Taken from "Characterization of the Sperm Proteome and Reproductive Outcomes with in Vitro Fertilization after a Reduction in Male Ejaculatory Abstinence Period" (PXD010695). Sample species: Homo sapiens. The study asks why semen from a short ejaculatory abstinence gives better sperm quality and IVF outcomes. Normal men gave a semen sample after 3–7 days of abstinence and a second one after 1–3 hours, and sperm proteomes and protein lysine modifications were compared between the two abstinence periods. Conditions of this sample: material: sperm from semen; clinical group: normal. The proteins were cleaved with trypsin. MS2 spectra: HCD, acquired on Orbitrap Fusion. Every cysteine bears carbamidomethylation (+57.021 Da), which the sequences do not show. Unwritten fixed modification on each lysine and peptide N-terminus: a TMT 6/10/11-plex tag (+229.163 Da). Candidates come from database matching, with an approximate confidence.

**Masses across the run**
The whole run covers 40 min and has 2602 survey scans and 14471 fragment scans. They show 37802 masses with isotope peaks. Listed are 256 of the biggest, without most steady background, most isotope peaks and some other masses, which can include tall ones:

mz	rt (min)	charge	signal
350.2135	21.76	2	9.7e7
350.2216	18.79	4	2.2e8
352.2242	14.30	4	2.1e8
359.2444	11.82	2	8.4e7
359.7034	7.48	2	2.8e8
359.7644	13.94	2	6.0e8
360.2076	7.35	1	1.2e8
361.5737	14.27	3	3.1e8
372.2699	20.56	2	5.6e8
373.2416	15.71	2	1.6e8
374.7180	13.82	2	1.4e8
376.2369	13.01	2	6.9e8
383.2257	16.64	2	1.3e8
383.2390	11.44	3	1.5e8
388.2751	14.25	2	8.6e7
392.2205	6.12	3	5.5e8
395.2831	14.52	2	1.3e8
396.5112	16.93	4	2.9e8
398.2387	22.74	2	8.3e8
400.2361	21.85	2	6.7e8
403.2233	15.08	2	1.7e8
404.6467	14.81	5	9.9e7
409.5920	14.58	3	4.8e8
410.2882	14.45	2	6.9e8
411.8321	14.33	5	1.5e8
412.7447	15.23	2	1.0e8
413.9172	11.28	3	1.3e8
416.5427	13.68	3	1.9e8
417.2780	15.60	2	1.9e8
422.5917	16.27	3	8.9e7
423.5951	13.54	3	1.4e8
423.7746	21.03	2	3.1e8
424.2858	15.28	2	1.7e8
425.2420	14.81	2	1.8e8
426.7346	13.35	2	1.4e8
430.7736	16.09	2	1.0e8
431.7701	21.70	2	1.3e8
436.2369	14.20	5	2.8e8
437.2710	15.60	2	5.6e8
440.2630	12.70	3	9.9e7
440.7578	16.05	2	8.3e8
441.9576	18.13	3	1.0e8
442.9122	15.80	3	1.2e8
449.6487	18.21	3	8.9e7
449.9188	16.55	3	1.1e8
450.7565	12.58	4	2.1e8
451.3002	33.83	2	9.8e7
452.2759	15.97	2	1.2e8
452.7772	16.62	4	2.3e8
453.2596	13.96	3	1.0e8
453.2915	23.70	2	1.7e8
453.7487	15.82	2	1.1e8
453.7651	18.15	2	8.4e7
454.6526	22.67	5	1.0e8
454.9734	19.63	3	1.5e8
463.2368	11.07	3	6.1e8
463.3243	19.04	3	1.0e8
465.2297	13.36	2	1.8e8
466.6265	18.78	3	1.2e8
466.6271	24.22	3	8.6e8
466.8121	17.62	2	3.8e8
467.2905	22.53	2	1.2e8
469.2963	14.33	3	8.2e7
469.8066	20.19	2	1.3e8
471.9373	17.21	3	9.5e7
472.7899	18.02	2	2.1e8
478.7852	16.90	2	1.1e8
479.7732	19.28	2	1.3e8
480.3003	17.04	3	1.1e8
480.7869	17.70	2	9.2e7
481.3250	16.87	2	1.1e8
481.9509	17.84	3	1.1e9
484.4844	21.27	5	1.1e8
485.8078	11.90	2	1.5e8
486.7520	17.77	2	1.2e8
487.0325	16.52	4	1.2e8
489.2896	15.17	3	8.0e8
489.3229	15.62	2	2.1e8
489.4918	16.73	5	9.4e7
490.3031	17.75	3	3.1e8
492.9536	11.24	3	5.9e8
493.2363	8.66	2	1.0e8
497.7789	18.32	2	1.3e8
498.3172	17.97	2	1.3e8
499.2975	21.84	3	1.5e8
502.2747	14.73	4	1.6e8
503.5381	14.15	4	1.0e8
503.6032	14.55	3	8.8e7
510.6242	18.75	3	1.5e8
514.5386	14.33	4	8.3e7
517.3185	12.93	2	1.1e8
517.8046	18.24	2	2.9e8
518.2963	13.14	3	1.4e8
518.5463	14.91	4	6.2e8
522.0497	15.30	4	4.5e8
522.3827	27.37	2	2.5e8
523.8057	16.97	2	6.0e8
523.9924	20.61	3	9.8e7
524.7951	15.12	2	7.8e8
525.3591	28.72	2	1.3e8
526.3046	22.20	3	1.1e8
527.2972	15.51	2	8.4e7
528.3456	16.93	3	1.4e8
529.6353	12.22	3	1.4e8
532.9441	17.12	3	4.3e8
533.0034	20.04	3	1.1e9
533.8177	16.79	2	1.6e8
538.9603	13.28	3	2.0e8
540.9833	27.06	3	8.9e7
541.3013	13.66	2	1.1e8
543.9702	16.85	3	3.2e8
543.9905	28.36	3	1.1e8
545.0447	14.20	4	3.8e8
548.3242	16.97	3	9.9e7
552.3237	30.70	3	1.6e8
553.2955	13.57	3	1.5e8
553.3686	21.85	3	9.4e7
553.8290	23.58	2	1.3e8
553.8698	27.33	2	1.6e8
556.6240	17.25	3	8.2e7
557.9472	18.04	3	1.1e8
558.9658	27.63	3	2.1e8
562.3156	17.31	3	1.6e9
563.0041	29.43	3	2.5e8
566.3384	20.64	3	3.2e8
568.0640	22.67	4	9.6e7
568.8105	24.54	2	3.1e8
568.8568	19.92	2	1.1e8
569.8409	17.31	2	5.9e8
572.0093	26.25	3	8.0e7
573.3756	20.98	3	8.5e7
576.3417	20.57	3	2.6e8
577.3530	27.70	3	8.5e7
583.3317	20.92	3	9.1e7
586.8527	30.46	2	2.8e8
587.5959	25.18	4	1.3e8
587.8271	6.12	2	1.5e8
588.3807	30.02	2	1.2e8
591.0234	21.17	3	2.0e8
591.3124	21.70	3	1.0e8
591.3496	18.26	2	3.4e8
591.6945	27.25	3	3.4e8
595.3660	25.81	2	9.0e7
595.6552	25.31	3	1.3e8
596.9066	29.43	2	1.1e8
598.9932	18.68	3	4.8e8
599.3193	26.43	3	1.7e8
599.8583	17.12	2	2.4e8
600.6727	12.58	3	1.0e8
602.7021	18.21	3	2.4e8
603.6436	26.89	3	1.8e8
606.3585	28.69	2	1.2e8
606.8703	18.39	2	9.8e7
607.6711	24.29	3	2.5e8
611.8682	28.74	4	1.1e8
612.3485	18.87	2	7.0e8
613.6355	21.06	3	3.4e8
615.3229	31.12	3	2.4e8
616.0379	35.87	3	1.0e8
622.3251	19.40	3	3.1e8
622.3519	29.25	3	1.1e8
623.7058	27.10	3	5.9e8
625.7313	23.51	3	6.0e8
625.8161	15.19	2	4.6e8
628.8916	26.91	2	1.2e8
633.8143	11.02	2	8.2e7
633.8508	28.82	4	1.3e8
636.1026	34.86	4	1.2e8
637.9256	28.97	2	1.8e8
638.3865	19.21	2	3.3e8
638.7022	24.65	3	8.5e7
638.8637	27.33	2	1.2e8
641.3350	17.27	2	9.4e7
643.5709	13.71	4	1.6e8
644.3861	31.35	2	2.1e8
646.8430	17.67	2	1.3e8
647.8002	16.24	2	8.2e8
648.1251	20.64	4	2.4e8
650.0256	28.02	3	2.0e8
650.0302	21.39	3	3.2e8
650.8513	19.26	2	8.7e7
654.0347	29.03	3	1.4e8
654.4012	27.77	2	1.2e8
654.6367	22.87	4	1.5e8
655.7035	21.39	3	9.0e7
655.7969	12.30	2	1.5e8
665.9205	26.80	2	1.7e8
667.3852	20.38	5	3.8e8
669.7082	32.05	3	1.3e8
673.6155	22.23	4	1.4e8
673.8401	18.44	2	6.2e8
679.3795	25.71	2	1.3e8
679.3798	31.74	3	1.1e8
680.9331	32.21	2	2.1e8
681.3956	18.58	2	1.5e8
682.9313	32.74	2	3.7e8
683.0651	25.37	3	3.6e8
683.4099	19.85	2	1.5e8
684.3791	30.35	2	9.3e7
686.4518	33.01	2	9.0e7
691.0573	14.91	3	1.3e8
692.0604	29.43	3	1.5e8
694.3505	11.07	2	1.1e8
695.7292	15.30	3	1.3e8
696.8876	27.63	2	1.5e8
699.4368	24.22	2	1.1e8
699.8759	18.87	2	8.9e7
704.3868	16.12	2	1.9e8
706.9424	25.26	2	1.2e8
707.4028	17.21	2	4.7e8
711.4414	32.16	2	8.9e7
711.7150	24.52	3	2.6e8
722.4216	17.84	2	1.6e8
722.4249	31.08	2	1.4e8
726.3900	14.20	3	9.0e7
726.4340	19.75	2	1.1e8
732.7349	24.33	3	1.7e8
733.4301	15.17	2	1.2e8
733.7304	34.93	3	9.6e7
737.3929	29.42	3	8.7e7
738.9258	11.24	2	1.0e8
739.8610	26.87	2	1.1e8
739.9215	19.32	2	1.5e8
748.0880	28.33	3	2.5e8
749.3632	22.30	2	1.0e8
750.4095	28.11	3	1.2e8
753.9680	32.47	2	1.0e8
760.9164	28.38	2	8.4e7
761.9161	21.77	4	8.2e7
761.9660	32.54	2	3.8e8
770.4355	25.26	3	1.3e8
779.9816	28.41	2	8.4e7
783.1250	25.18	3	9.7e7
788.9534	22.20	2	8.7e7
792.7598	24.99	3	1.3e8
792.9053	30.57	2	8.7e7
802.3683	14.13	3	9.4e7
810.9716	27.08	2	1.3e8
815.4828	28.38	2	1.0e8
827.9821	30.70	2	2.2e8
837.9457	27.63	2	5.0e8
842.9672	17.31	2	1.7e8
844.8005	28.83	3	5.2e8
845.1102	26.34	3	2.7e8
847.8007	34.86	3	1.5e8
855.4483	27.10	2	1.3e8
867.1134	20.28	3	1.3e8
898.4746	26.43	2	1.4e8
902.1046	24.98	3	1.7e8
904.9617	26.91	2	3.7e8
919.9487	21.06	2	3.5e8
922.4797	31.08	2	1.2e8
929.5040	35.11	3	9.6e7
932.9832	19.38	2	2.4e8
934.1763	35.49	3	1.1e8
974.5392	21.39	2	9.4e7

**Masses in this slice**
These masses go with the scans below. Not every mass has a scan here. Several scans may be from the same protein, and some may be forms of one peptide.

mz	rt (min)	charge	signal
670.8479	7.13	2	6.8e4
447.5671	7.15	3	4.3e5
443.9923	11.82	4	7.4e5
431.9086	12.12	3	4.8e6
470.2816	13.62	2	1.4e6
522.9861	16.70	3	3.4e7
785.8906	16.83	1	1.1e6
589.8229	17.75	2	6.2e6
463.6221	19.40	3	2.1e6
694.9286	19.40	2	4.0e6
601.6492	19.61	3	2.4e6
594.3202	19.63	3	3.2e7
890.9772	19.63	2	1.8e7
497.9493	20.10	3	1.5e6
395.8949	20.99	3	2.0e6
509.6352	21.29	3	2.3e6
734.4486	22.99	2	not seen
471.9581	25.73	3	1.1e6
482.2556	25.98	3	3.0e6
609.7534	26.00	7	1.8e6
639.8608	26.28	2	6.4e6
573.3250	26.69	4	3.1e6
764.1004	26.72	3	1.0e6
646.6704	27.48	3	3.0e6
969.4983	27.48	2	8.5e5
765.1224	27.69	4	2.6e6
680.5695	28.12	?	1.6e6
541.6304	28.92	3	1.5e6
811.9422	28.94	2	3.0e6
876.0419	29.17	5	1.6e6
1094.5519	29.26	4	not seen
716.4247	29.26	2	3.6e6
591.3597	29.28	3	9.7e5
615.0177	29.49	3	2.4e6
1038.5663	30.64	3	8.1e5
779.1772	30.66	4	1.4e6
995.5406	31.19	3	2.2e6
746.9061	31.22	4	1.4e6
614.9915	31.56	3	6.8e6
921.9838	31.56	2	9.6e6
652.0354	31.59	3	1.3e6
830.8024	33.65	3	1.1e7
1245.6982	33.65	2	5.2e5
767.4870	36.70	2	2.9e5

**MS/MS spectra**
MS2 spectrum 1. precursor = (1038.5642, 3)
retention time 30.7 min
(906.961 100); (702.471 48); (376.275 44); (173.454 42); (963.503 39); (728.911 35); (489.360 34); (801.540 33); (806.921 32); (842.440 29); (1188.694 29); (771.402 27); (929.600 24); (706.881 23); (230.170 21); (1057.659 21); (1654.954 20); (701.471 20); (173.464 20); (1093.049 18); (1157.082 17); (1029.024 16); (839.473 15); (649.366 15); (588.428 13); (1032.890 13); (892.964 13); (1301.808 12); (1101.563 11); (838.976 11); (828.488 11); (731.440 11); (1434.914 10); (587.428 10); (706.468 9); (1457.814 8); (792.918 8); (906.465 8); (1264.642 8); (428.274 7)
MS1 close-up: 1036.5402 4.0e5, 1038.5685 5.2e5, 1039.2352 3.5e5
Match: KNPGVGNGDDEAAELMQQVNVLK (prob. 99%)
Peak assignments:
mz,ion
376.28,y1
489.36,y2
588.43,y3
702.47,y4
801.54,y5
929.60,y6
1057.66,y7
1188.69,y8
587.43,b1
701.47,b2
428.27,b4^2+
649.37,b9^2+
706.88,b10^2+
771.40,b11^2+
806.92,b12^2+
842.44,b13^2+
906.96,b14^2+
963.50,b15^2+
1029.02,b16^2+
1093.05,b17^2+
1157.08,b18^2+
1032.89,p-NH3^3+
230.17,whole tag

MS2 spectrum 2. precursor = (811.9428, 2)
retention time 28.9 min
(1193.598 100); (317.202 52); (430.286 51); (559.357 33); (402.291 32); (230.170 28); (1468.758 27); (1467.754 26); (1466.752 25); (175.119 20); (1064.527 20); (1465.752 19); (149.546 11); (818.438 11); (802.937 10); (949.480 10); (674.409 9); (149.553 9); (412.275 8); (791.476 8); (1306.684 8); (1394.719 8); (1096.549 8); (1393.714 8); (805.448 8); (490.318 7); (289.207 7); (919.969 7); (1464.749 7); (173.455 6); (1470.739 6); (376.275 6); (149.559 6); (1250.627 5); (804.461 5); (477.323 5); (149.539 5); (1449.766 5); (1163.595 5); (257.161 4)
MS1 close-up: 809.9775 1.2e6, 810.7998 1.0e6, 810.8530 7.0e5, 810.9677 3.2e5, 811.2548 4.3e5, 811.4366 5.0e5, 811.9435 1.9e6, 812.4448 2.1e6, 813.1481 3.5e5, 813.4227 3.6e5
Match: SIPFMGSDVSVVR (prob. 99%)
Peak assignments:
mz,ion
175.12,y1
559.36,y5
818.44,y8
949.48,y9
1096.55,y10
1193.60,y11
1306.68,y12
317.20,b1
430.29,b2
674.41,b4
805.45,b5
1064.53,b8
1163.60,b9
1250.63,b10
257.16,y2-NH3
412.28,b2-H2O
289.21,a1
402.29,a2
802.94,p-H2O^2+
230.17,whole tag

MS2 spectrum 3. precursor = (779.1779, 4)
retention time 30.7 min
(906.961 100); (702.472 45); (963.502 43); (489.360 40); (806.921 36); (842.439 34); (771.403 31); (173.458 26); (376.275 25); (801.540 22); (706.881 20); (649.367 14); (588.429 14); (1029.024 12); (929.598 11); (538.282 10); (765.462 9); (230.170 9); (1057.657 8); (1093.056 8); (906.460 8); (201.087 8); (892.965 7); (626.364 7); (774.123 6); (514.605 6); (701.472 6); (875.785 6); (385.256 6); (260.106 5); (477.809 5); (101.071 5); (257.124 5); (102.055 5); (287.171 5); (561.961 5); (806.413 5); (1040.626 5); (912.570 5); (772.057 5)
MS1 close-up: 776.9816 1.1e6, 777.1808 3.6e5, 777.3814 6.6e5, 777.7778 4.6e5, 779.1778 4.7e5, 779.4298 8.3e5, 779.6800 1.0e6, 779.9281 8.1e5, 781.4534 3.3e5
Same neutral mass as scan 1, at another charge and at about the same time. Recurring here: that scan's b17^2+, y1, y2, y3, y4, y5, y6 and y7.
Match: KNPGVGNGDDEAAELMQQVNVLK (prob. 99%)
Peak assignments:
mz,ion
376.28,y1
489.36,y2
588.43,y3
702.47,y4
801.54,y5
929.60,y6
1057.66,y7
701.47,b2
477.81,b5^2+
649.37,b9^2+
706.88,b10^2+
771.40,b11^2+
806.92,b12^2+
842.44,b13^2+
906.96,b14^2+
963.50,b15^2+
1029.02,b16^2+
1093.06,b17^2+
912.57,y6-NH3
1040.63,y7-NH3
201.09,int EA
257.12,int QQ
260.11,int MQ
101.07,Q immonium
102.06,E immonium
230.17,whole tag

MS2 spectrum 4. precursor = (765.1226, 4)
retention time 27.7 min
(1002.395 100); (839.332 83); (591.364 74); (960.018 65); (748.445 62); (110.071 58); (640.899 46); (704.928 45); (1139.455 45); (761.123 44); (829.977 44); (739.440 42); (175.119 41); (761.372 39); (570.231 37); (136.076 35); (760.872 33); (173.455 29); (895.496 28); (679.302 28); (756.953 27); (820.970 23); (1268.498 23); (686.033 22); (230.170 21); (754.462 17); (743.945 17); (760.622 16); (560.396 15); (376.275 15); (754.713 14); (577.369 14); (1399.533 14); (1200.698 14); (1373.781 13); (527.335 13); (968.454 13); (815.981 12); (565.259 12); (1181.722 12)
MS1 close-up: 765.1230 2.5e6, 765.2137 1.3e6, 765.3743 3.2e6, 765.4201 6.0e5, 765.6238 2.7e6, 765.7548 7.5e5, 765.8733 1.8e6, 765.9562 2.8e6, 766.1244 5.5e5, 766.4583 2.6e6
Match: IRPISSIGQVQSYMEHYCNSSTDR (prob. 99%)
Peak assignments:
mz,ion
175.12,y1
565.26,y5
679.30,y6
839.33,y7
1002.40,y8
1139.46,y9
570.23,y9^2+
1268.50,y10
1399.53,y11
527.34,b8^2+
1181.72,b9
591.36,b9^2+
640.90,b10^2+
704.93,b11^2+
748.45,b12^2+
829.98,b13^2+
895.50,b14^2+
960.02,b15^2+
686.03,b16^3+
739.44,b12-H2O^2+
820.97,b13-H2O^2+
760.62,p-H2O^4+
760.87,p-NH3^4+
110.07,H immonium
136.08,Y immonium
230.17,whole tag
761.12,p-NH3^4+ isotope
761.37,p-NH3^4+ 2nd isotope

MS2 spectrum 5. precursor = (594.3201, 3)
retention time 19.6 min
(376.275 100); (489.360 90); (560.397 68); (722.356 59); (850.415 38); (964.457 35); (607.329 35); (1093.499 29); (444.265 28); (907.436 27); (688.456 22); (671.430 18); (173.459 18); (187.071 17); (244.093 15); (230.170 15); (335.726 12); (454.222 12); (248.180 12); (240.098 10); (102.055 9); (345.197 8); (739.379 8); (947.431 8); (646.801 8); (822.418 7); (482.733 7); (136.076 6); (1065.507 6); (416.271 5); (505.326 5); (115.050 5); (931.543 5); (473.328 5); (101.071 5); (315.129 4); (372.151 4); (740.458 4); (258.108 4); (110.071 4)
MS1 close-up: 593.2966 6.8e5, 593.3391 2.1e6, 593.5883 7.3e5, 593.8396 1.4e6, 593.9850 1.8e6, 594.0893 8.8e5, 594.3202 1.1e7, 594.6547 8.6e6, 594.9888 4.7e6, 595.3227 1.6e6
Match: DVYDQGGEQAIK (prob. 99%)
Peak assignments:
mz,ion
376.28,y1
489.36,y2
560.40,y3
688.46,y4
931.54,y7
345.20,b1
444.27,b2
607.33,b3
722.36,b4
850.42,b5
907.44,b6
964.46,b7
1093.50,b8
671.43,y4-NH3
947.43,b7-NH3
416.27,a2
822.42,a5
1065.51,a8
115.05,int GG
187.07,int GE
240.10,int EQ-H2O
244.09,int DQ
258.11,int EQ
315.13,int GEQ
372.15,int QGGE
101.07,Q immonium
102.06,E immonium
136.08,Y immonium
230.17,whole tag

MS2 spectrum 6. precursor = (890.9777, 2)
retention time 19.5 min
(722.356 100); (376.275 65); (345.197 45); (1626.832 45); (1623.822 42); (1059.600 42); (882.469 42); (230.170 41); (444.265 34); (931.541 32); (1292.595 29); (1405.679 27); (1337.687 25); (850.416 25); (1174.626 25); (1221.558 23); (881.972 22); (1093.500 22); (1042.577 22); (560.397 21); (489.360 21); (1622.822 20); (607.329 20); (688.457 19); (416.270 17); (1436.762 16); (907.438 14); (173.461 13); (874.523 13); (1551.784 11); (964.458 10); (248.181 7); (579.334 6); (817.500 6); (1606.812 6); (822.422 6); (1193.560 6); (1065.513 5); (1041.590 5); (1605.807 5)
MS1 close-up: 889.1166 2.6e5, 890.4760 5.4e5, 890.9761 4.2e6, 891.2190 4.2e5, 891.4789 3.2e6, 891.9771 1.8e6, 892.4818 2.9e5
Same neutral mass as scan 5, at another charge and at about the same time. The peaks in common include that scan's b6, b7, b8, y1, y2, y3, y4 and y7.
Match: DVYDQGGEQAIK (prob. 99%)
Peak assignments:
mz,ion
376.28,y1
489.36,y2
560.40,y3
688.46,y4
817.50,y5
874.52,y6
931.54,y7
1059.60,y8
1174.63,y9
1337.69,y10
1436.76,y11
345.20,b1
444.27,b2
607.33,b3
722.36,b4
850.42,b5
907.44,b6
964.46,b7
1093.50,b8
1221.56,b9
1292.60,b10
1405.68,b11
1041.59,y8-H2O
1042.58,y8-NH3
416.27,a2
579.33,a3
822.42,a5
1193.56,a9
881.97,p-H2O^2+
882.47,p-NH3^2+
230.17,whole tag

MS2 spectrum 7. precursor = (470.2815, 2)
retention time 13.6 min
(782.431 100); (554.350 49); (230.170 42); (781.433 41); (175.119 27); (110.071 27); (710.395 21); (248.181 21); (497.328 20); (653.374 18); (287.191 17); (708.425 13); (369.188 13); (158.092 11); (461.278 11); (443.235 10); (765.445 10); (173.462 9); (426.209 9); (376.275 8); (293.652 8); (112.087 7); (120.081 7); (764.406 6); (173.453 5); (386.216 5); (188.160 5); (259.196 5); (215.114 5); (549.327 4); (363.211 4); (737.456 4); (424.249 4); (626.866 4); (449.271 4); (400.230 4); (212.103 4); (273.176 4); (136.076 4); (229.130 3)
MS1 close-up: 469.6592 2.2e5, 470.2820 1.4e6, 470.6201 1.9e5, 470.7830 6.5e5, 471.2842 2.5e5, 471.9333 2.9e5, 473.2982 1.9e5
Match: GPLGPGGR (prob. 99%)
Peak assignments:
mz,ion
175.12,y1
386.22,y4
443.24,y5
653.37,y7
287.19,b1
497.33,b3
554.35,b4
708.43,b6
765.45,b7
158.09,y1-NH3
215.11,y2-NH3
369.19,y4-NH3
426.21,y5-NH3
259.20,a1
737.46,a7
461.28,p-H2O^2+
212.10,int GPG
112.09,R-NH3 immonium
230.17,whole tag

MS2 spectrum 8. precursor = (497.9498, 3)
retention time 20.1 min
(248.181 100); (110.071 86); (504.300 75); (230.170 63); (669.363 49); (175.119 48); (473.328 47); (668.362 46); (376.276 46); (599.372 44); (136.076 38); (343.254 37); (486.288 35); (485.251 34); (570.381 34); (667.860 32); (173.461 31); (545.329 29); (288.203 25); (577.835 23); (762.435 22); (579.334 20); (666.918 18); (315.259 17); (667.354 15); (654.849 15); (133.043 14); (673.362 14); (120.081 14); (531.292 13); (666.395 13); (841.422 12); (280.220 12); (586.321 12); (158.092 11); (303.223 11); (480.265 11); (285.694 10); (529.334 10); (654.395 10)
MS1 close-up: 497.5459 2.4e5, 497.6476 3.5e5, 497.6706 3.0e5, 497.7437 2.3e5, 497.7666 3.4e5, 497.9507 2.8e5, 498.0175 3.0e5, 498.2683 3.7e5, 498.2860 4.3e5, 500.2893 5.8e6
Match: KAYADFYR (prob. 90%)
Peak assignments:
mz,ion
175.12,y1
485.25,y3
504.30,b5^2+
577.84,b6^2+
158.09,y1-NH3
120.08,F immonium
136.08,Y immonium
230.17,whole tag

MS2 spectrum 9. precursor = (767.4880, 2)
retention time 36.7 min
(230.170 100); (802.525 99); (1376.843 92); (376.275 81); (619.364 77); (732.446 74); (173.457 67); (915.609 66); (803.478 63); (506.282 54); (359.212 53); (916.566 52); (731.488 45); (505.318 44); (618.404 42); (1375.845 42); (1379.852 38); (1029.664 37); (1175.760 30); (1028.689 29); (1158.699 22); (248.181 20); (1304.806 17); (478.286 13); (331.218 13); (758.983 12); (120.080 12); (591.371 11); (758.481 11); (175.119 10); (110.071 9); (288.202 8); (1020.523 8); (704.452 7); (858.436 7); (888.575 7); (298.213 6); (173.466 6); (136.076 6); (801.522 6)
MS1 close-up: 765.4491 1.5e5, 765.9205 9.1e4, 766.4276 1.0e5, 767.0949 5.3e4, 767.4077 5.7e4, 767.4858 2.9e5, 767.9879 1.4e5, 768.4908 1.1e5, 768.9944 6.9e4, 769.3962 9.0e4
Match: EFLIALLEK (prob. 99%)
Peak assignments:
mz,ion
376.28,y1
505.32,y2
618.40,y3
731.49,y4
802.53,y5
915.61,y6
1028.69,y7
1175.76,y8
359.21,b1
506.28,b2
619.36,b3
732.45,b4
803.48,b5
916.57,b6
1029.66,b7
1158.70,b8
331.22,a1
478.29,a2
591.37,a3
704.45,a4
888.58,a6
758.48,p-H2O^2+
758.98,p-NH3^2+
298.21,int LIA
120.08,F immonium
230.17,whole tag

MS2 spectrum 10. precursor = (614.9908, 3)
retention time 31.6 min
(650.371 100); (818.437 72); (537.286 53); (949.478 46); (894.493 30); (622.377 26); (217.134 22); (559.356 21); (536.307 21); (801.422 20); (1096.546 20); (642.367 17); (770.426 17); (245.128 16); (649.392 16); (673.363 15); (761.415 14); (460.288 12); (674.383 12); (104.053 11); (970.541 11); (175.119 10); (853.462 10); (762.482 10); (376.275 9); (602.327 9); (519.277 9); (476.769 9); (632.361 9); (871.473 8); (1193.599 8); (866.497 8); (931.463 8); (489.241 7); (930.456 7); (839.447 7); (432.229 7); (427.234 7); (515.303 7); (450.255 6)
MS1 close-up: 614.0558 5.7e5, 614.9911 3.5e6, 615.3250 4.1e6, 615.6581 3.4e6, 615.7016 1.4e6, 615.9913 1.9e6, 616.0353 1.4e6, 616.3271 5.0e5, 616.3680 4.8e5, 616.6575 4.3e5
Against scan 2, the neutral mass is about 220.08 Da heavier. Recurring here: that scan's y1, y5, y8, y9, y10 and y11. Shifted by that mass: that scan's b1 to 537.29 (b3 here), b2 to 650.37 (b4 here), b4 to 894.49 (b6 here).
Match: GYSIPFMGSDVSVVR (prob. 99%)
Peak assignments:
mz,ion
175.12,y1
460.29,y4
559.36,y5
674.38,y6
761.42,y7
818.44,y8
949.48,y9
1096.55,y10
1193.60,y11
450.26,b2
537.29,b3
650.37,b4
894.49,b6
931.46,y9-H2O
519.28,b3-H2O
632.36,b4-H2O
622.38,a4
866.50,a6
217.13,int PF-CO
245.13,int PF
104.05,M immonium
Likely co-fragmented peptide: DSPIQCIQAIAENR, 3+, precursor 615.32. Ions: b2 432.23, y4 489.24, y5 602.33, b4 642.37, y6 673.36, b5 770.43, y7 801.42, b6 930.46

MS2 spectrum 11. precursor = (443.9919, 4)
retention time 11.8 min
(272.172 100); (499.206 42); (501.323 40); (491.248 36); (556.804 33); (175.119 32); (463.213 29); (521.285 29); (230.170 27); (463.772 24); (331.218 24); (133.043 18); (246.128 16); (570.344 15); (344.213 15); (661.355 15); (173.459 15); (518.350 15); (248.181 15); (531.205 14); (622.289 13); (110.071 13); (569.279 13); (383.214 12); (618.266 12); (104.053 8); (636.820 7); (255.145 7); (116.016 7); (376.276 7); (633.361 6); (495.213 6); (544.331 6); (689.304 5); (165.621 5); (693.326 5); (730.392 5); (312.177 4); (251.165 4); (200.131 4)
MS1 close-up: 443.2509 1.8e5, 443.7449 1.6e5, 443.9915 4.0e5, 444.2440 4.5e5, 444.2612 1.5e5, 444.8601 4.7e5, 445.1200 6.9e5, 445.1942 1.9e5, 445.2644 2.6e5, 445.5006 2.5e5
Match: TLGCADKGEAHR (prob. 99%)
Peak assignments:
mz,ion
175.12,y1
312.18,y2
383.21,y3
569.28,y5
463.77,y6^2+
521.29,y7^2+
556.80,y8^2+
636.82,y9^2+
331.22,b1
501.32,b3
661.36,b4
633.36,a4
544.33,int ADK
110.07,H immonium
133.04,C(cam) immonium
230.17,whole tag

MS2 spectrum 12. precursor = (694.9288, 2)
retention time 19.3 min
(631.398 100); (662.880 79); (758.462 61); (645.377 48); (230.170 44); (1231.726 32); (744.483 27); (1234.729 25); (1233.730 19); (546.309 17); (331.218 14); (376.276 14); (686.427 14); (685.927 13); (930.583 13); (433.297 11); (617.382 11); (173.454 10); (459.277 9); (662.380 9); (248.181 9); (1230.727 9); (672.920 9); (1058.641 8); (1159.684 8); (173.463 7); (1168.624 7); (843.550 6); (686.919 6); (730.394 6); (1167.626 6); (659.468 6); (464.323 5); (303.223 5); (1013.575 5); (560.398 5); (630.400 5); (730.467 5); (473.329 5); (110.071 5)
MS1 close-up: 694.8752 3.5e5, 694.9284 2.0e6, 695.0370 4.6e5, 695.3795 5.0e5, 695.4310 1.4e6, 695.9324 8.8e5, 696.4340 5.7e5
Match: TQSVIPTGK (prob. 99%)
Peak assignments:
mz,ion
376.28,y1
433.30,y2
631.40,y4
744.48,y5
843.55,y6
930.58,y7
1058.64,y8
331.22,b1
459.28,b2
546.31,b3
645.38,b4
758.46,b5
1013.58,b8
303.22,a1
617.38,a4
730.47,a5
685.93,p-H2O^2+
230.17,whole tag
686.43,p-H2O^2+ isotope

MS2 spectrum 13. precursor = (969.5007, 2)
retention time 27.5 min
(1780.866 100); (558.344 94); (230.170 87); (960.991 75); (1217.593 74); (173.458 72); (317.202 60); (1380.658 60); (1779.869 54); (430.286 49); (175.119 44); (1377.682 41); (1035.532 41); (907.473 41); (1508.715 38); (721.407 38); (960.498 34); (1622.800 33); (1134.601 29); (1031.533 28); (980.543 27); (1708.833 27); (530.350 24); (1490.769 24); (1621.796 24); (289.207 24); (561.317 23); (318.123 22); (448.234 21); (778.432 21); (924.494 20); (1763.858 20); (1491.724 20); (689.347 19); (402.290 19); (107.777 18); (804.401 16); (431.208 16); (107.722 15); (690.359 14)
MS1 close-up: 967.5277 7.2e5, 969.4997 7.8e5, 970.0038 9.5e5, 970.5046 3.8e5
Match: SLQYGEQVNEILCR (prob. 99%)
Peak assignments:
mz,ion
175.12,y1
448.23,y3
561.32,y4
690.36,y5
804.40,y6
1031.53,y8
1217.59,y10
1380.66,y11
1508.72,y12
1621.80,y13
317.20,b1
430.29,b2
558.34,b3
721.41,b4
778.43,b5
907.47,b6
1035.53,b7
1134.60,b8
1377.68,b10
1490.77,b11
318.12,y2-NH3
431.21,y3-NH3
289.21,a1
402.29,a2
530.35,a3
960.50,p-H2O^2+
960.99,p-NH3^2+
230.17,whole tag
1622.80,y13 isotope

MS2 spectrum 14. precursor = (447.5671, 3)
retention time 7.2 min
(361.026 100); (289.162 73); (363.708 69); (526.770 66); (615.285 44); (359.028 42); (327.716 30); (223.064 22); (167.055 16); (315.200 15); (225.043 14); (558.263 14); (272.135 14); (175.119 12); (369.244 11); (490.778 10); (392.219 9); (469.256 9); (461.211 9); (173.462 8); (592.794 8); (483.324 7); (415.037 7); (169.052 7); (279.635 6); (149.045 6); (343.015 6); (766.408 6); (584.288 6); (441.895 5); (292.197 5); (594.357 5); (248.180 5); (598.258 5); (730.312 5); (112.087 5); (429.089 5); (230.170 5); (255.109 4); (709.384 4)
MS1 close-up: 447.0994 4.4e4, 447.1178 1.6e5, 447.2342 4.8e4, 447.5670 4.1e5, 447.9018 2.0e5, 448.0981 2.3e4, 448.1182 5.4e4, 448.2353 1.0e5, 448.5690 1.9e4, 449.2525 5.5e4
Match: RPQN(+0.98)GPGDNR (prob. 99%)
Peak assignments:
mz,ion
175.12,y1
289.16,y2
461.21,y4
558.26,y5
279.64,y5^2+
615.29,y6
730.31,y7
483.32,b2
363.71,b4^2+
392.22,b5^2+
469.26,b7^2+
526.77,b8^2+
272.14,y2-NH3
598.26,y6-NH3
594.36,b3-NH3
709.38,b4-NH3
766.41,b5-NH3
441.90,p-NH3^3+
112.09,R-NH3 immonium
230.17,whole tag

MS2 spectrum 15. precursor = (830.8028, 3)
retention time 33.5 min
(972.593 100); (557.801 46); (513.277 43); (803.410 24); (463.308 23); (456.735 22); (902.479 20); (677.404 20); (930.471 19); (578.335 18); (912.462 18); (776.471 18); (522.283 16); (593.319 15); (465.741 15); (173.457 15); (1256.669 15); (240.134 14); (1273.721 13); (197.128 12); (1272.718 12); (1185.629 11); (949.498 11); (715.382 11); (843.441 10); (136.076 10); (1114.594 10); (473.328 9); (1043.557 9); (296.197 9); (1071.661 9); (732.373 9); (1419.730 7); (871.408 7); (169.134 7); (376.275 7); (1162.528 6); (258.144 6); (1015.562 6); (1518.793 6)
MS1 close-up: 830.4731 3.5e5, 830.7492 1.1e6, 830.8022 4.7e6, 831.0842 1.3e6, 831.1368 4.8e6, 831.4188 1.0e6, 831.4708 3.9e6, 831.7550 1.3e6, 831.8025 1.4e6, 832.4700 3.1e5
Match: QDLEQSLAAAYVPVVVDSK (prob. 99%)
Peak assignments:
mz,ion
376.28,y1
463.31,y2
578.34,y3
677.40,y4
776.47,y5
972.59,y7
1071.66,y8
715.38,b4
843.44,b5
930.47,b6
1043.56,b7
1114.59,b8
1185.63,b9
1256.67,b10
1419.73,b11
1518.79,b12
912.46,b6-H2O
902.48,a6
1015.56,a7
169.13,int VP-CO
197.13,int VP
296.20,int VPV
136.08,Y immonium

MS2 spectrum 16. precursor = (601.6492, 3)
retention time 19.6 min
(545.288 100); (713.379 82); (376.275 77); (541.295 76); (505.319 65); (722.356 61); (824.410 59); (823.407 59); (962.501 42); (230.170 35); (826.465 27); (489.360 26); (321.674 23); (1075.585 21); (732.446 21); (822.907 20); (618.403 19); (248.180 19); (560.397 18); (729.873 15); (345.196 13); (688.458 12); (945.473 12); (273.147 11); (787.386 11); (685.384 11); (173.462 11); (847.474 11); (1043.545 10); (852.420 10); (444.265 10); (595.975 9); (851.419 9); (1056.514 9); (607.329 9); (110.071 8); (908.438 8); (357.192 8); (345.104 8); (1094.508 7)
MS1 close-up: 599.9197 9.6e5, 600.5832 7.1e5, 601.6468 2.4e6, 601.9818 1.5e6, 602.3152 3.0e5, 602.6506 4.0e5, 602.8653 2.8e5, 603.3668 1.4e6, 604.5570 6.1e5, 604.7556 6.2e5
Relative to scan 6, the neutral mass is about 21.98 Da heavier. The peaks in common include scan 6's b1, b2, b3, b4, y1, y2, y3 and y4.
Match: DVYDQGGEQAIK and a sodium ion in place of a proton (+21.982 Da), position not fixed by the fragments (prob. 90%)
Peak assignments:
mz,ion
376.28,y1
489.36,y2
560.40,y3
688.46,y4
541.30,y8^2+
729.87,y11^2+
345.20,b1
444.27,b2
607.33,b3
722.36,b4
595.98,p-NH3^3+
230.17,whole tag

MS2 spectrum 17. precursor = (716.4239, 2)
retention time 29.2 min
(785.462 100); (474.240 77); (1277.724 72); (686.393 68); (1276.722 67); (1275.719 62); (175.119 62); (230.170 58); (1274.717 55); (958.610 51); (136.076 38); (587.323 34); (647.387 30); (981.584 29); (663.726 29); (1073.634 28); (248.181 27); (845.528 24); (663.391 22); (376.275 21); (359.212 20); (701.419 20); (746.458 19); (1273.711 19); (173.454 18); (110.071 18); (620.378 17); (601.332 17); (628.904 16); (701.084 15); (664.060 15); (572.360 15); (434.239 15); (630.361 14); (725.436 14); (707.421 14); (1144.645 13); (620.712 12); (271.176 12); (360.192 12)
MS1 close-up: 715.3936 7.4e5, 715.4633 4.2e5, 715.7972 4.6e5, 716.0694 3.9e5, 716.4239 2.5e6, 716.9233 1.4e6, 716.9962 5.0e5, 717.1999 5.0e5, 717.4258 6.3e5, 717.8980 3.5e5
Match: EDIVVPVYLR (prob. 99%)
Peak assignments:
mz,ion
175.12,y1
647.39,y5
746.46,y6
845.53,y7
958.61,y8
1073.63,y9
359.21,b1
474.24,b2
587.32,b3
686.39,b4
785.46,b5
981.58,b7
1144.65,b8
271.18,y2-NH3
434.24,y3-NH3
630.36,y5-NH3
707.42,p-H2O^2+
360.19,int PVY
136.08,Y immonium
230.17,whole tag

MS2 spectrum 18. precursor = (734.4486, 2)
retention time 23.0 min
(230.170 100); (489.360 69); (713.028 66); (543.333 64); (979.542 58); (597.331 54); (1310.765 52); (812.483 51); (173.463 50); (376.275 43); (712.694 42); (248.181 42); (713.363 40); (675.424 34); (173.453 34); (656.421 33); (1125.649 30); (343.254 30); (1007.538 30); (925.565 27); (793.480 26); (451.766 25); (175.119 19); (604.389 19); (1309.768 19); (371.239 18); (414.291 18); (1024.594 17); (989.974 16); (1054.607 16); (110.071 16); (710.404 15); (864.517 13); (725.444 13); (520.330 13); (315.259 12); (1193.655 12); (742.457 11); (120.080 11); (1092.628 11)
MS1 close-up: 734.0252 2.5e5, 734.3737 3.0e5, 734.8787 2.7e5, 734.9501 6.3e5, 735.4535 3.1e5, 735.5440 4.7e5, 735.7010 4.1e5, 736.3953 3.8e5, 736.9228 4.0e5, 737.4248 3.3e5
Match: LAELHADLK (prob. 99%)
Peak assignments:
mz,ion
376.28,y1
489.36,y2
604.39,y3
675.42,y4
812.48,y5
925.57,y6
1054.61,y7
1125.65,y8
343.25,b1
414.29,b2
543.33,b3
656.42,b4
793.48,b5
864.52,b6
979.54,b7
1092.63,b8
315.26,a1
725.44,p-H2O^2+
110.07,H immonium
230.17,whole tag

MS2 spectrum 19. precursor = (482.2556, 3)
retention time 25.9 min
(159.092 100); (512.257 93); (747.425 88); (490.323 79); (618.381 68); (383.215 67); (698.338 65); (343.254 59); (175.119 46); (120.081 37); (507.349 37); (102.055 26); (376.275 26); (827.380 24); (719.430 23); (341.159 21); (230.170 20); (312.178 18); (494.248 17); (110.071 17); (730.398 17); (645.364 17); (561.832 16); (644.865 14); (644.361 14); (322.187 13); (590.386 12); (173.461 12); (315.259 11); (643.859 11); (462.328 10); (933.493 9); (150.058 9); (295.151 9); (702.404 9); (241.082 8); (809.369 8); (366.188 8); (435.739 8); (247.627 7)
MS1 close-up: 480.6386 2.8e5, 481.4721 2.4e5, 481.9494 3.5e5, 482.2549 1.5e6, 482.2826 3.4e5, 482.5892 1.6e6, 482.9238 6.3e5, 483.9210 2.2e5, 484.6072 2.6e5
Match: LFQEWEAHR (prob. 99%)
Peak assignments:
mz,ion
175.12,y1
312.18,y2
383.22,y3
512.26,y4
698.34,y5
827.38,y6
343.25,b1
490.32,b2
618.38,b3
747.43,b4
295.15,y2-NH3
366.19,y3-NH3
494.25,y4-H2O
247.63,y4-H2O^2+
341.16,y5-NH3^2+
809.37,y6-H2O
730.40,b4-NH3
315.26,a1
462.33,a2
590.39,a3
719.43,a4
102.06,E immonium
110.07,H immonium
120.08,F immonium
159.09,W immonium
230.17,whole tag

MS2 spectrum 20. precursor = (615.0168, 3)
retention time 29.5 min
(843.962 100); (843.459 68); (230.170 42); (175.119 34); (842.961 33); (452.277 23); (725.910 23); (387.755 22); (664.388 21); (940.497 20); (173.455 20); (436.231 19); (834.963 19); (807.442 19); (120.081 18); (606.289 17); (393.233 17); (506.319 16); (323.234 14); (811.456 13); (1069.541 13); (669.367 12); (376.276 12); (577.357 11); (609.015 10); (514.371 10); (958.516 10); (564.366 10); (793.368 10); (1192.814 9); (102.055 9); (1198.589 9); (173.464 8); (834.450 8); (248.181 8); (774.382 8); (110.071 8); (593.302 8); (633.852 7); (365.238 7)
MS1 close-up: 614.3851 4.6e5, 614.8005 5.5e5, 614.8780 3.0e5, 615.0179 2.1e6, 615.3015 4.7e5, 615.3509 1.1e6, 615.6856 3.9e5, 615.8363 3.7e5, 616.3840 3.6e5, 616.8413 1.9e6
Match: YLASFEEELKR (prob. 99%)
Peak assignments:
mz,ion
175.12,y1
323.23,y3^2+
387.76,y4^2+
452.28,y5^2+
633.85,y8^2+
669.37,y9^2+
725.91,y10^2+
393.23,b1
506.32,b2
577.36,b3
664.39,b4
811.46,b5
940.50,b6
1069.54,b7
1198.59,b8
834.96,b10^2+
514.37,y2-H2O
365.24,a1
609.02,p-H2O^3+
102.06,E immonium
120.08,F immonium
230.17,whole tag

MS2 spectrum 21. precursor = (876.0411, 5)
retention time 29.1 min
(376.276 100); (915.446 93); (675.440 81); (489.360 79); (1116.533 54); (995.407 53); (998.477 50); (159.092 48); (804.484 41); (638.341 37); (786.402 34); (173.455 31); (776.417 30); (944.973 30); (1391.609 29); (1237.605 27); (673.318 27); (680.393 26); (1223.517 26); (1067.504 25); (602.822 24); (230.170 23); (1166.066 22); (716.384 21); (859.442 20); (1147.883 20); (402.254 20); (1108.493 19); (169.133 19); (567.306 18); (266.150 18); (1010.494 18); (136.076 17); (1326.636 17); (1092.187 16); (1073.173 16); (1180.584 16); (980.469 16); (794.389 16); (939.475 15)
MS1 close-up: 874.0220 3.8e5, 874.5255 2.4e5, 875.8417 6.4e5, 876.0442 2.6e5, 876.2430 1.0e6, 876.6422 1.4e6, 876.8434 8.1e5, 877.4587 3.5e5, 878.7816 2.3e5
Match: ATPYNYPVPVRDDGNMPDVPSHPQDPQGPSLEWLK selected as M+1 (prob. 70%) / ATPYNYPVPVRDDGNMPDVPSHPQ(+0.98)DPQGPSLEWLK (prob. 10%) / ATPYNYPVPVRDDGNMPDVPSHPQDPQ(+0.98)GPSLEWLK (prob. 5%)
The extra dalton could be deamidation or an isotope peak.
Peak assignments, taking the likeliest candidate:
mz,ion
376.28,y1
489.36,y2
675.44,y3
804.48,y4
402.25,b2
776.42,b5
939.48,b6
859.44,b13^2+
944.97,b15^2+
1010.49,b16^2+
1116.53,b18^2+
1166.07,b19^2+
1326.64,b22^2+
1073.17,b27^3+
1092.19,b28^3+
136.08,Y immonium
159.09,W immonium
230.17,whole tag

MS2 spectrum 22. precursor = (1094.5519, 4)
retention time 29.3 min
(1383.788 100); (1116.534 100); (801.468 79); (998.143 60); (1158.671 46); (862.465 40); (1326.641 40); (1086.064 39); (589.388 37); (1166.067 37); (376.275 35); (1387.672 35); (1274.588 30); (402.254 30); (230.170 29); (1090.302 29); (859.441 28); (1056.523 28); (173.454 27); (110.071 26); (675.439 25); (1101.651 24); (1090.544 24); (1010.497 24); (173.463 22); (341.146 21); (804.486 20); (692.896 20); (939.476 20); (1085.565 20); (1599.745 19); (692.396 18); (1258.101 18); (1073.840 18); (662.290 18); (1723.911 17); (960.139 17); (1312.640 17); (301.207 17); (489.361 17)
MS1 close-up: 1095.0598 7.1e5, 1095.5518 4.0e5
Match: ATPYNYPVPVRDDGNMPDVPSHPQDPQGPSLEWLK (prob. 90%)
Peak assignments:
mz,ion
376.28,y1
489.36,y2
675.44,y3
804.49,y4
1101.65,y7
1158.67,y8
1383.79,y10
692.40,y10^2+
1723.91,y13
862.47,y13^2+
301.21,b1
402.25,b2
939.48,b6
859.44,b13^2+
1010.50,b16^2+
1116.53,b18^2+
1166.07,b19^2+
1258.10,b21^2+
1326.64,b22^2+
998.14,b25^3+
1090.30,p-NH3^4+
341.15,int PQD
662.29,int PSHPQD
110.07,H immonium
230.17,whole tag
692.90,y10^2+ isotope
1090.54,p-NH3^4+ isotope

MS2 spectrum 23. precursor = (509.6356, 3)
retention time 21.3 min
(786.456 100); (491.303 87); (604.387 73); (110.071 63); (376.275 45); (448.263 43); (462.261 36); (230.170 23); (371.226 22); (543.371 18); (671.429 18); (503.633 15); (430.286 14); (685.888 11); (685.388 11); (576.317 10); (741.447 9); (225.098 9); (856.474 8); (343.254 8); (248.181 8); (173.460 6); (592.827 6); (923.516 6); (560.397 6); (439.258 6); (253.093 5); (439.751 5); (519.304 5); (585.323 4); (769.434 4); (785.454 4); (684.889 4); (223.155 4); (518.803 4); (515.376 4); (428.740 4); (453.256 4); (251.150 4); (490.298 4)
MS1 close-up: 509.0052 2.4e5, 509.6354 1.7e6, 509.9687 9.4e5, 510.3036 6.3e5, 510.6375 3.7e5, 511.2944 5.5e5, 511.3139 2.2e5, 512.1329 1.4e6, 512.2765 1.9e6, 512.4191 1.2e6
Match: ISLQDHLDK (prob. 99%)
Peak assignments:
mz,ion
376.28,y1
491.30,y2
604.39,y3
741.45,y4
371.23,y4^2+
856.47,y5
428.74,y5^2+
592.83,y8^2+
343.25,b1
430.29,b2
543.37,b3
671.43,b4
786.46,b5
923.52,b6
462.26,b6^2+
518.80,b7^2+
576.32,b8^2+
769.43,b5-NH3
453.26,b6-H2O^2+
515.38,a3
503.63,p-H2O^3+
223.16,int HL-CO
225.10,int DH-CO
251.15,int HL
253.09,int DH
110.07,H immonium
230.17,whole tag
519.30,b7^2+ isotope

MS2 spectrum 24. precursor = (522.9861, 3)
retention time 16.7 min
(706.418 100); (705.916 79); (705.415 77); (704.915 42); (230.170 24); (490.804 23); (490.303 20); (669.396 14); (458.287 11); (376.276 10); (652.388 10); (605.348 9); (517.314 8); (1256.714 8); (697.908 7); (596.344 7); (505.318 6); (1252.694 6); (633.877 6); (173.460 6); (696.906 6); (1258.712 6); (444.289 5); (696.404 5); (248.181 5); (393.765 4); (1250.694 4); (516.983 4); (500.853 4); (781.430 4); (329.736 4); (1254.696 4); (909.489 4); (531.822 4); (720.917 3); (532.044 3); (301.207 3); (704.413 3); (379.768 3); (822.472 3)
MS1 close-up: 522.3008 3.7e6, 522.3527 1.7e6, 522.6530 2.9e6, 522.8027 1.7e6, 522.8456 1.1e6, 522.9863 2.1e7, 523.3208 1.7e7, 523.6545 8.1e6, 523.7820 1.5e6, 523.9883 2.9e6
Match: AKQEFEK (prob. 99%)
Peak assignments:
mz,ion
376.28,y1
505.32,y2
652.39,y3
781.43,y4
909.49,y5
633.88,y6^2+
301.21,b1
329.74,b2^2+
393.77,b3^2+
458.29,b4^2+
531.82,b5^2+
596.34,b6^2+
516.98,p-H2O^3+
517.31,p-NH3^3+
230.17,whole tag

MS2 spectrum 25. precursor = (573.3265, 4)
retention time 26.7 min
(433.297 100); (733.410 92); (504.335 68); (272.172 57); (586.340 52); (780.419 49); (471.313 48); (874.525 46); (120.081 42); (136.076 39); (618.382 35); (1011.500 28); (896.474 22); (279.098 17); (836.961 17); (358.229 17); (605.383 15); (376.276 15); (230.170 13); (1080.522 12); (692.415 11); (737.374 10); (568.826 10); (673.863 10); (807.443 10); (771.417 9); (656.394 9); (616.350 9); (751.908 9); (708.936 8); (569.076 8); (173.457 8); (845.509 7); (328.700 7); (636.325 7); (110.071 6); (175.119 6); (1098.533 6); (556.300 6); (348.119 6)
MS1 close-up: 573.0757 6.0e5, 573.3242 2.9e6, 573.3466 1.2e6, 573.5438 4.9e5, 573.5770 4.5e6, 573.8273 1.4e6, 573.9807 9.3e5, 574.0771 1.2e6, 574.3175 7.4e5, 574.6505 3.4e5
Match: QIFLGGVDKHTQFWR (prob. 99%)
Peak assignments:
mz,ion
175.12,y1
636.33,y4
737.37,y5
616.35,y7^2+
673.86,y8^2+
751.91,y10^2+
780.42,y11^2+
836.96,y12^2+
358.23,b1
471.31,b2
618.38,b3
845.51,b6
708.94,b9^2+
771.42,y11-H2O^2+
568.83,p-H2O^4+
569.08,p-NH3^4+
110.07,H immonium
120.08,F immonium
230.17,whole tag

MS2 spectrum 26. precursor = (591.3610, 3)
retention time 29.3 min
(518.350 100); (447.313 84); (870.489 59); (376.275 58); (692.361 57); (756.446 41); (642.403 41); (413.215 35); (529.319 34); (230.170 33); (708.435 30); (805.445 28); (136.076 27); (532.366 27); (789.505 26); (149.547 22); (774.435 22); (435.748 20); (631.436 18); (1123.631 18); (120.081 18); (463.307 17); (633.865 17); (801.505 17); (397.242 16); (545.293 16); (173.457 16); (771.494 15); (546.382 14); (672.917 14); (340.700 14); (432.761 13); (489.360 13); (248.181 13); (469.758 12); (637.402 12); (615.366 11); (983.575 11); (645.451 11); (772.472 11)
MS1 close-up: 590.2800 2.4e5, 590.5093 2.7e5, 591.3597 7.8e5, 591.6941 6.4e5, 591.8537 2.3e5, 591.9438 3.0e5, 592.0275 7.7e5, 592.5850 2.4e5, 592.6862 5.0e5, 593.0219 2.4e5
Match: none found

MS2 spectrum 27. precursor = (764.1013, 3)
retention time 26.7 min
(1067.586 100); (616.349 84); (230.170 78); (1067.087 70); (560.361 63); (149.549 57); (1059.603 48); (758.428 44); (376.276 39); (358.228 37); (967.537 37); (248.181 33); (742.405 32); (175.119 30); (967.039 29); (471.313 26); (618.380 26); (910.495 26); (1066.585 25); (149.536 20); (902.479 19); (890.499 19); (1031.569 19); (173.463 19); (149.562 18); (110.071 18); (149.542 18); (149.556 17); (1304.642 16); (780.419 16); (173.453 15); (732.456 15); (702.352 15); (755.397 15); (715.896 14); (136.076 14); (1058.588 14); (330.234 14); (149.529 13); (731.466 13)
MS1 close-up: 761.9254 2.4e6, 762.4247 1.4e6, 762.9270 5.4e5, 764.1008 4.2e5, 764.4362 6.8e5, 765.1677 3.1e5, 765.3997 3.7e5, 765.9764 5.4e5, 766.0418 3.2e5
The same neutral mass as scan 25, at another charge and at about the same time. The peaks in common include scan 25's b1, b2, b3, y1, y7^2+ and y11^2+.
Match: QIFLGGVDKHTQFWR (prob. 90%)
Peak assignments:
mz,ion
175.12,y1
616.35,y7^2+
780.42,y11^2+
910.50,y13^2+
967.04,y14^2+
358.23,b1
471.31,b2
618.38,b3
731.47,b4
1059.60,b8
1058.59,b14^2+
330.23,a1
758.43,p-NH3^3+
110.07,H immonium
230.17,whole tag
967.54,y14^2+ isotope

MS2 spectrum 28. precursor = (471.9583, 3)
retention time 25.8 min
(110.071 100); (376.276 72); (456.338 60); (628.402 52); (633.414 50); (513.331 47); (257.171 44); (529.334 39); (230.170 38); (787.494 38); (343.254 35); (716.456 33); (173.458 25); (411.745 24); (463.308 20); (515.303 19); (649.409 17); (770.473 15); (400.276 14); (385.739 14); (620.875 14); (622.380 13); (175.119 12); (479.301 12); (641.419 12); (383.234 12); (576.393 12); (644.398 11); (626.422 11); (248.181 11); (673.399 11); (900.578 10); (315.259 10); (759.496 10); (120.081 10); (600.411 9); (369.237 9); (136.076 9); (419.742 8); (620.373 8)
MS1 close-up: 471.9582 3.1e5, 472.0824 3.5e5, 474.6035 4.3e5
Match: IPLYANHK (prob. 65%)
Peak assignments:
mz,ion
376.28,y1
513.33,y2
257.17,y2^2+
343.25,b1
716.46,b4
787.49,b5
315.26,a1
759.50,a5
110.07,H immonium
136.08,Y immonium
230.17,whole tag

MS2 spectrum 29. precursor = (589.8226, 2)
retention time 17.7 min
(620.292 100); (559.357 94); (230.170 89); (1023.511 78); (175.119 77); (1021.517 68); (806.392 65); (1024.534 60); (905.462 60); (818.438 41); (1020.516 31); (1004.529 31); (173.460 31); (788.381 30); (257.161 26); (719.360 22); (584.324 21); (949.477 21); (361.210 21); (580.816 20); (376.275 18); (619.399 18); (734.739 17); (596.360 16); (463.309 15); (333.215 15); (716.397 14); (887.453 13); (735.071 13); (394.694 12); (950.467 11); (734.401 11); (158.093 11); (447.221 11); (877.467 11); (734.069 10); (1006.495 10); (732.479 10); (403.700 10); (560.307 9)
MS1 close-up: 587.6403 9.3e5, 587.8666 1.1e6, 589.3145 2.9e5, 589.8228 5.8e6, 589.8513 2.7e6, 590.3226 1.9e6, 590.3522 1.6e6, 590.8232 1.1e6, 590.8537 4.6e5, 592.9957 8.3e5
Relative to scan 2, this peptide measures about 444.24 Da lighter. Recurring here: scan 2's y1, y5 and y8. Moved by the same mass: that scan's b5 to 361.21 (b1 here), b8 to 620.29 (b4 here), b9 to 719.36 (b5 here), b10 to 806.39 (b6 here).
Match: MGSDVSVVR (prob. 99%)
Peak assignments:
mz,ion
175.12,y1
559.36,y5
818.44,y8
361.21,b1
620.29,b4
719.36,b5
806.39,b6
905.46,b7
1004.53,b8
158.09,y1-NH3
257.16,y2-NH3
788.38,b6-H2O
887.45,b7-H2O
333.22,a1
877.47,a7
580.82,p-H2O^2+
230.17,whole tag

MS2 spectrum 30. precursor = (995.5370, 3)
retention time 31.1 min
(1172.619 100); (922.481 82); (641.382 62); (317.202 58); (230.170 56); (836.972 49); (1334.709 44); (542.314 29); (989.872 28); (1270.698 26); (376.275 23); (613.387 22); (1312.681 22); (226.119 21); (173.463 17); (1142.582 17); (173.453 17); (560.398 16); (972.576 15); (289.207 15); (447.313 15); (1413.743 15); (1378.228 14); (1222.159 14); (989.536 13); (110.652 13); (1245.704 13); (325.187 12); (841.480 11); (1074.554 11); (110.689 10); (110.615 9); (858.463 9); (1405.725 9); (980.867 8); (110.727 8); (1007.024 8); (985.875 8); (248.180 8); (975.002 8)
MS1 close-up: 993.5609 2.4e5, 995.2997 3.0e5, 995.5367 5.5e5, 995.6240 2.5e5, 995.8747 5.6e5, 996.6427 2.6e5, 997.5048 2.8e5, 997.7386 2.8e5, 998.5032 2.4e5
Match: SPQVPVTCVDVFRPSNPWELAK (prob. 90%)
Peak assignments:
mz,ion
376.28,y1
447.31,y2
560.40,y3
972.58,y6
1270.70,y9
836.97,y12^2+
1074.55,y16^2+
1172.62,y18^2+
1222.16,y19^2+
1334.71,y21^2+
317.20,b1
542.31,b3
641.38,b4
1312.68,b10
1007.02,b16^2+
289.21,a1
613.39,a4
989.54,p-H2O^3+
989.87,p-NH3^3+
226.12,int PQ
325.19,int PQV
230.17,whole tag

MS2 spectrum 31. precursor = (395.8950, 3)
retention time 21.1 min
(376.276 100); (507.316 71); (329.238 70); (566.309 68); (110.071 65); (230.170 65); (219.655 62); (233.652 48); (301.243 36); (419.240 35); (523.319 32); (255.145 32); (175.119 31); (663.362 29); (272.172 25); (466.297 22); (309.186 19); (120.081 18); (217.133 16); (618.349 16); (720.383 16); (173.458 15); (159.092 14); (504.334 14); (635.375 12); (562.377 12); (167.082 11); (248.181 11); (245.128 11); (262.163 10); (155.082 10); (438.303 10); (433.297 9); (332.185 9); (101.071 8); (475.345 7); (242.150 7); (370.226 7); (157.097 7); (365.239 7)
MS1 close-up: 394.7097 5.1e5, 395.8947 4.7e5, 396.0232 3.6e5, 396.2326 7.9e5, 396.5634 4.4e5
Match: VHGPFFPR (prob. 99%)
Peak assignments:
mz,ion
175.12,y1
272.17,y2
419.24,y3
566.31,y4
663.36,y5
332.19,y5^2+
720.38,y6
329.24,b1
466.30,b2
233.65,b2^2+
523.32,b3
262.16,b3^2+
255.15,y2-NH3
301.24,a1
438.30,a2
155.08,int GP
217.13,int PF-CO
245.13,int PF
110.07,H immonium
120.08,F immonium
230.17,whole tag

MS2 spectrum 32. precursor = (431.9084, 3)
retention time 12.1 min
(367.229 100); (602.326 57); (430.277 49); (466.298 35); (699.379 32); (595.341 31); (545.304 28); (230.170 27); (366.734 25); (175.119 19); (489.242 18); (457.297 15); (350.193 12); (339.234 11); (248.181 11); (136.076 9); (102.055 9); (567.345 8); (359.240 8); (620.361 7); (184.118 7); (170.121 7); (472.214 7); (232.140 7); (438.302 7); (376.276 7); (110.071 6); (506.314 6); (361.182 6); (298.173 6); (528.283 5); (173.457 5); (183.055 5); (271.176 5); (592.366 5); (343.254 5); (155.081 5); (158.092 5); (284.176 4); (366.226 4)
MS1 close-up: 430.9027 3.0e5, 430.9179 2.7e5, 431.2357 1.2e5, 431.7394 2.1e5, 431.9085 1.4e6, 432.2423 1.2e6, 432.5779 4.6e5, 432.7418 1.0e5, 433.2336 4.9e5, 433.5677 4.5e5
Match: HVEPGN(+0.98)AAIR (prob. 99%)
Peak assignments:
mz,ion
175.12,y1
359.24,y3
430.28,y4
545.30,y5
602.33,y6
699.38,y7
350.19,y7^2+
367.23,b1
184.12,b1^2+
466.30,b2
595.34,b3
298.17,b3^2+
158.09,y1-NH3
271.18,y2-NH3
528.28,y5-NH3
339.23,a1
438.30,a2
567.35,a3
155.08,int PG
102.06,E immonium
110.07,H immonium
230.17,whole tag

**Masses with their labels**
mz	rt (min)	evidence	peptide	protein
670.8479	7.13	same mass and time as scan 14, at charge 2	RPQN(+0.98)GPGDNR	SPATA31E1
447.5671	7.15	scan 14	RPQN(+0.98)GPGDNR	SPATA31E1
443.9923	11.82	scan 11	TLGCADKGEAHR	SPATA31E1
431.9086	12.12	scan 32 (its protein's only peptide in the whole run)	HVEPGN(+0.98)AAIR	HAGH (rests on one peptide)
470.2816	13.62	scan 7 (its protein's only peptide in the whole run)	GPLGPGGR	AVEN (rests on one peptide)
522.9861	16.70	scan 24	AKQEFEK	SPAM1
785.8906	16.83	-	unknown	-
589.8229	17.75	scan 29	MGSDVSVVR	SCCPDH
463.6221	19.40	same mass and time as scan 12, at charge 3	TQSVIPTGK	SPATA31E1
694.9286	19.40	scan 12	TQSVIPTGK	SPATA31E1
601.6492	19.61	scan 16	DVYDQGGEQAIK + a sodium ion in place of a proton (+21.982 Da) (site open)	DNAJA4
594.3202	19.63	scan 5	DVYDQGGEQAIK	DNAJA4
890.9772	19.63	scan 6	DVYDQGGEQAIK	DNAJA4
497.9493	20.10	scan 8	KAYADFYR	COX6C
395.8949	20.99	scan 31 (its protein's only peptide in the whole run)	VHGPFFPR	SHCBP1L (rests on one peptide)
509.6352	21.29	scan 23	ISLQDHLDK	SPAM1
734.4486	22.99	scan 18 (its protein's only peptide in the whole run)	LAELHADLK	LRPAP1 (rests on one peptide)
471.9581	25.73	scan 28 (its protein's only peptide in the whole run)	IPLYANHK (uncertain)	TRPM2, if the peptide is right (rests on one peptide)
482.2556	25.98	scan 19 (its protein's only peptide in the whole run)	LFQEWEAHR	TCF25 (rests on one peptide)
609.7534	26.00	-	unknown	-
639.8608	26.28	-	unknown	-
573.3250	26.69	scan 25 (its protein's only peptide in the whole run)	QIFLGGVDKHTQFWR	SLC25A6 (rests on one peptide)
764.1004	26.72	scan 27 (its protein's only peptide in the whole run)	QIFLGGVDKHTQFWR	SLC25A6 (rests on one peptide)
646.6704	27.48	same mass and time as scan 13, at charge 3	SLQYGEQVNEILCR	DNAJC13
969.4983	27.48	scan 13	SLQYGEQVNEILCR	DNAJC13
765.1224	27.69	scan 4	IRPISSIGQVQSYMEHYCNSSTDR	SPACA9
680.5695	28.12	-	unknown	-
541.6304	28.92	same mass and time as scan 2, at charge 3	SIPFMGSDVSVVR	SCCPDH
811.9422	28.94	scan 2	SIPFMGSDVSVVR	SCCPDH
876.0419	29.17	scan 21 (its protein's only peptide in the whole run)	ATPYNYPVPVRDDGNMPDVPSHPQDPQGPSLEWLK selected as M+1 (uncertain)	NDUFA3 (rests on one peptide)
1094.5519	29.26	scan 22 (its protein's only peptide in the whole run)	ATPYNYPVPVRDDGNMPDVPSHPQDPQGPSLEWLK	NDUFA3 (rests on one peptide)
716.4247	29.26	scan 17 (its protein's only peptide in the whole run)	EDIVVPVYLR	USP11 (rests on one peptide)
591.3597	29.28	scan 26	unknown	-
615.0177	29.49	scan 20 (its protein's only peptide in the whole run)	YLASFEEELKR	CCDC180 (rests on one peptide)
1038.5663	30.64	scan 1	KNPGVGNGDDEAAELMQQVNVLK	MAPRE1
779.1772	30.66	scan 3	KNPGVGNGDDEAAELMQQVNVLK	MAPRE1
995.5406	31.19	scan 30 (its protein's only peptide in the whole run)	SPQVPVTCVDVFRPSNPWELAK	PLA2G6 (rests on one peptide)
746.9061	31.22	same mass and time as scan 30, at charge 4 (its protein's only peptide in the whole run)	SPQVPVTCVDVFRPSNPWELAK	PLA2G6 (rests on one peptide)
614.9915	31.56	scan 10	GYSIPFMGSDVSVVR	SCCPDH
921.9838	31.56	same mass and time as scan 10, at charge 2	GYSIPFMGSDVSVVR	SCCPDH
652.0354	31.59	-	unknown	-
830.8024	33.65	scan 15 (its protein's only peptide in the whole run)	QDLEQSLAAAYVPVVVDSK	CIMIP3 (rests on one peptide)
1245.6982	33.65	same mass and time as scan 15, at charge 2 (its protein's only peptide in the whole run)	QDLEQSLAAAYVPVVVDSK	CIMIP3 (rests on one peptide)
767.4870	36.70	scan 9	EFLIALLEK	DNAJC13

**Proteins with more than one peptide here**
- Scans 2, 10 and 29: 3 peptides of Saccharopine dehydrogenase-like oxidoreductase (SCCPDH, Q8NBX0). These scans cover residues 243-257 of its 429 residues.
- Scans 9 and 13: 2 peptides of DnaJ homolog subfamily C member 13 (DNAJC13, O75165). These scans cover residues 2001-2009 and 2169-2182 of its 2243 residues.
- Scans 11, 12 and 14: 3 peptides of Spermatogenesis-associated protein 31E1 (SPATA31E1, Q6ZUB1). These scans cover residues 556-564, 898-907 and 1197-1208 of its 1445 residues.
- Scans 23 and 24: 2 peptides of Hyaluronidase PH-20 (SPAM1, P38567). These scans cover residues 118-126 and 188-194 of its 509 residues.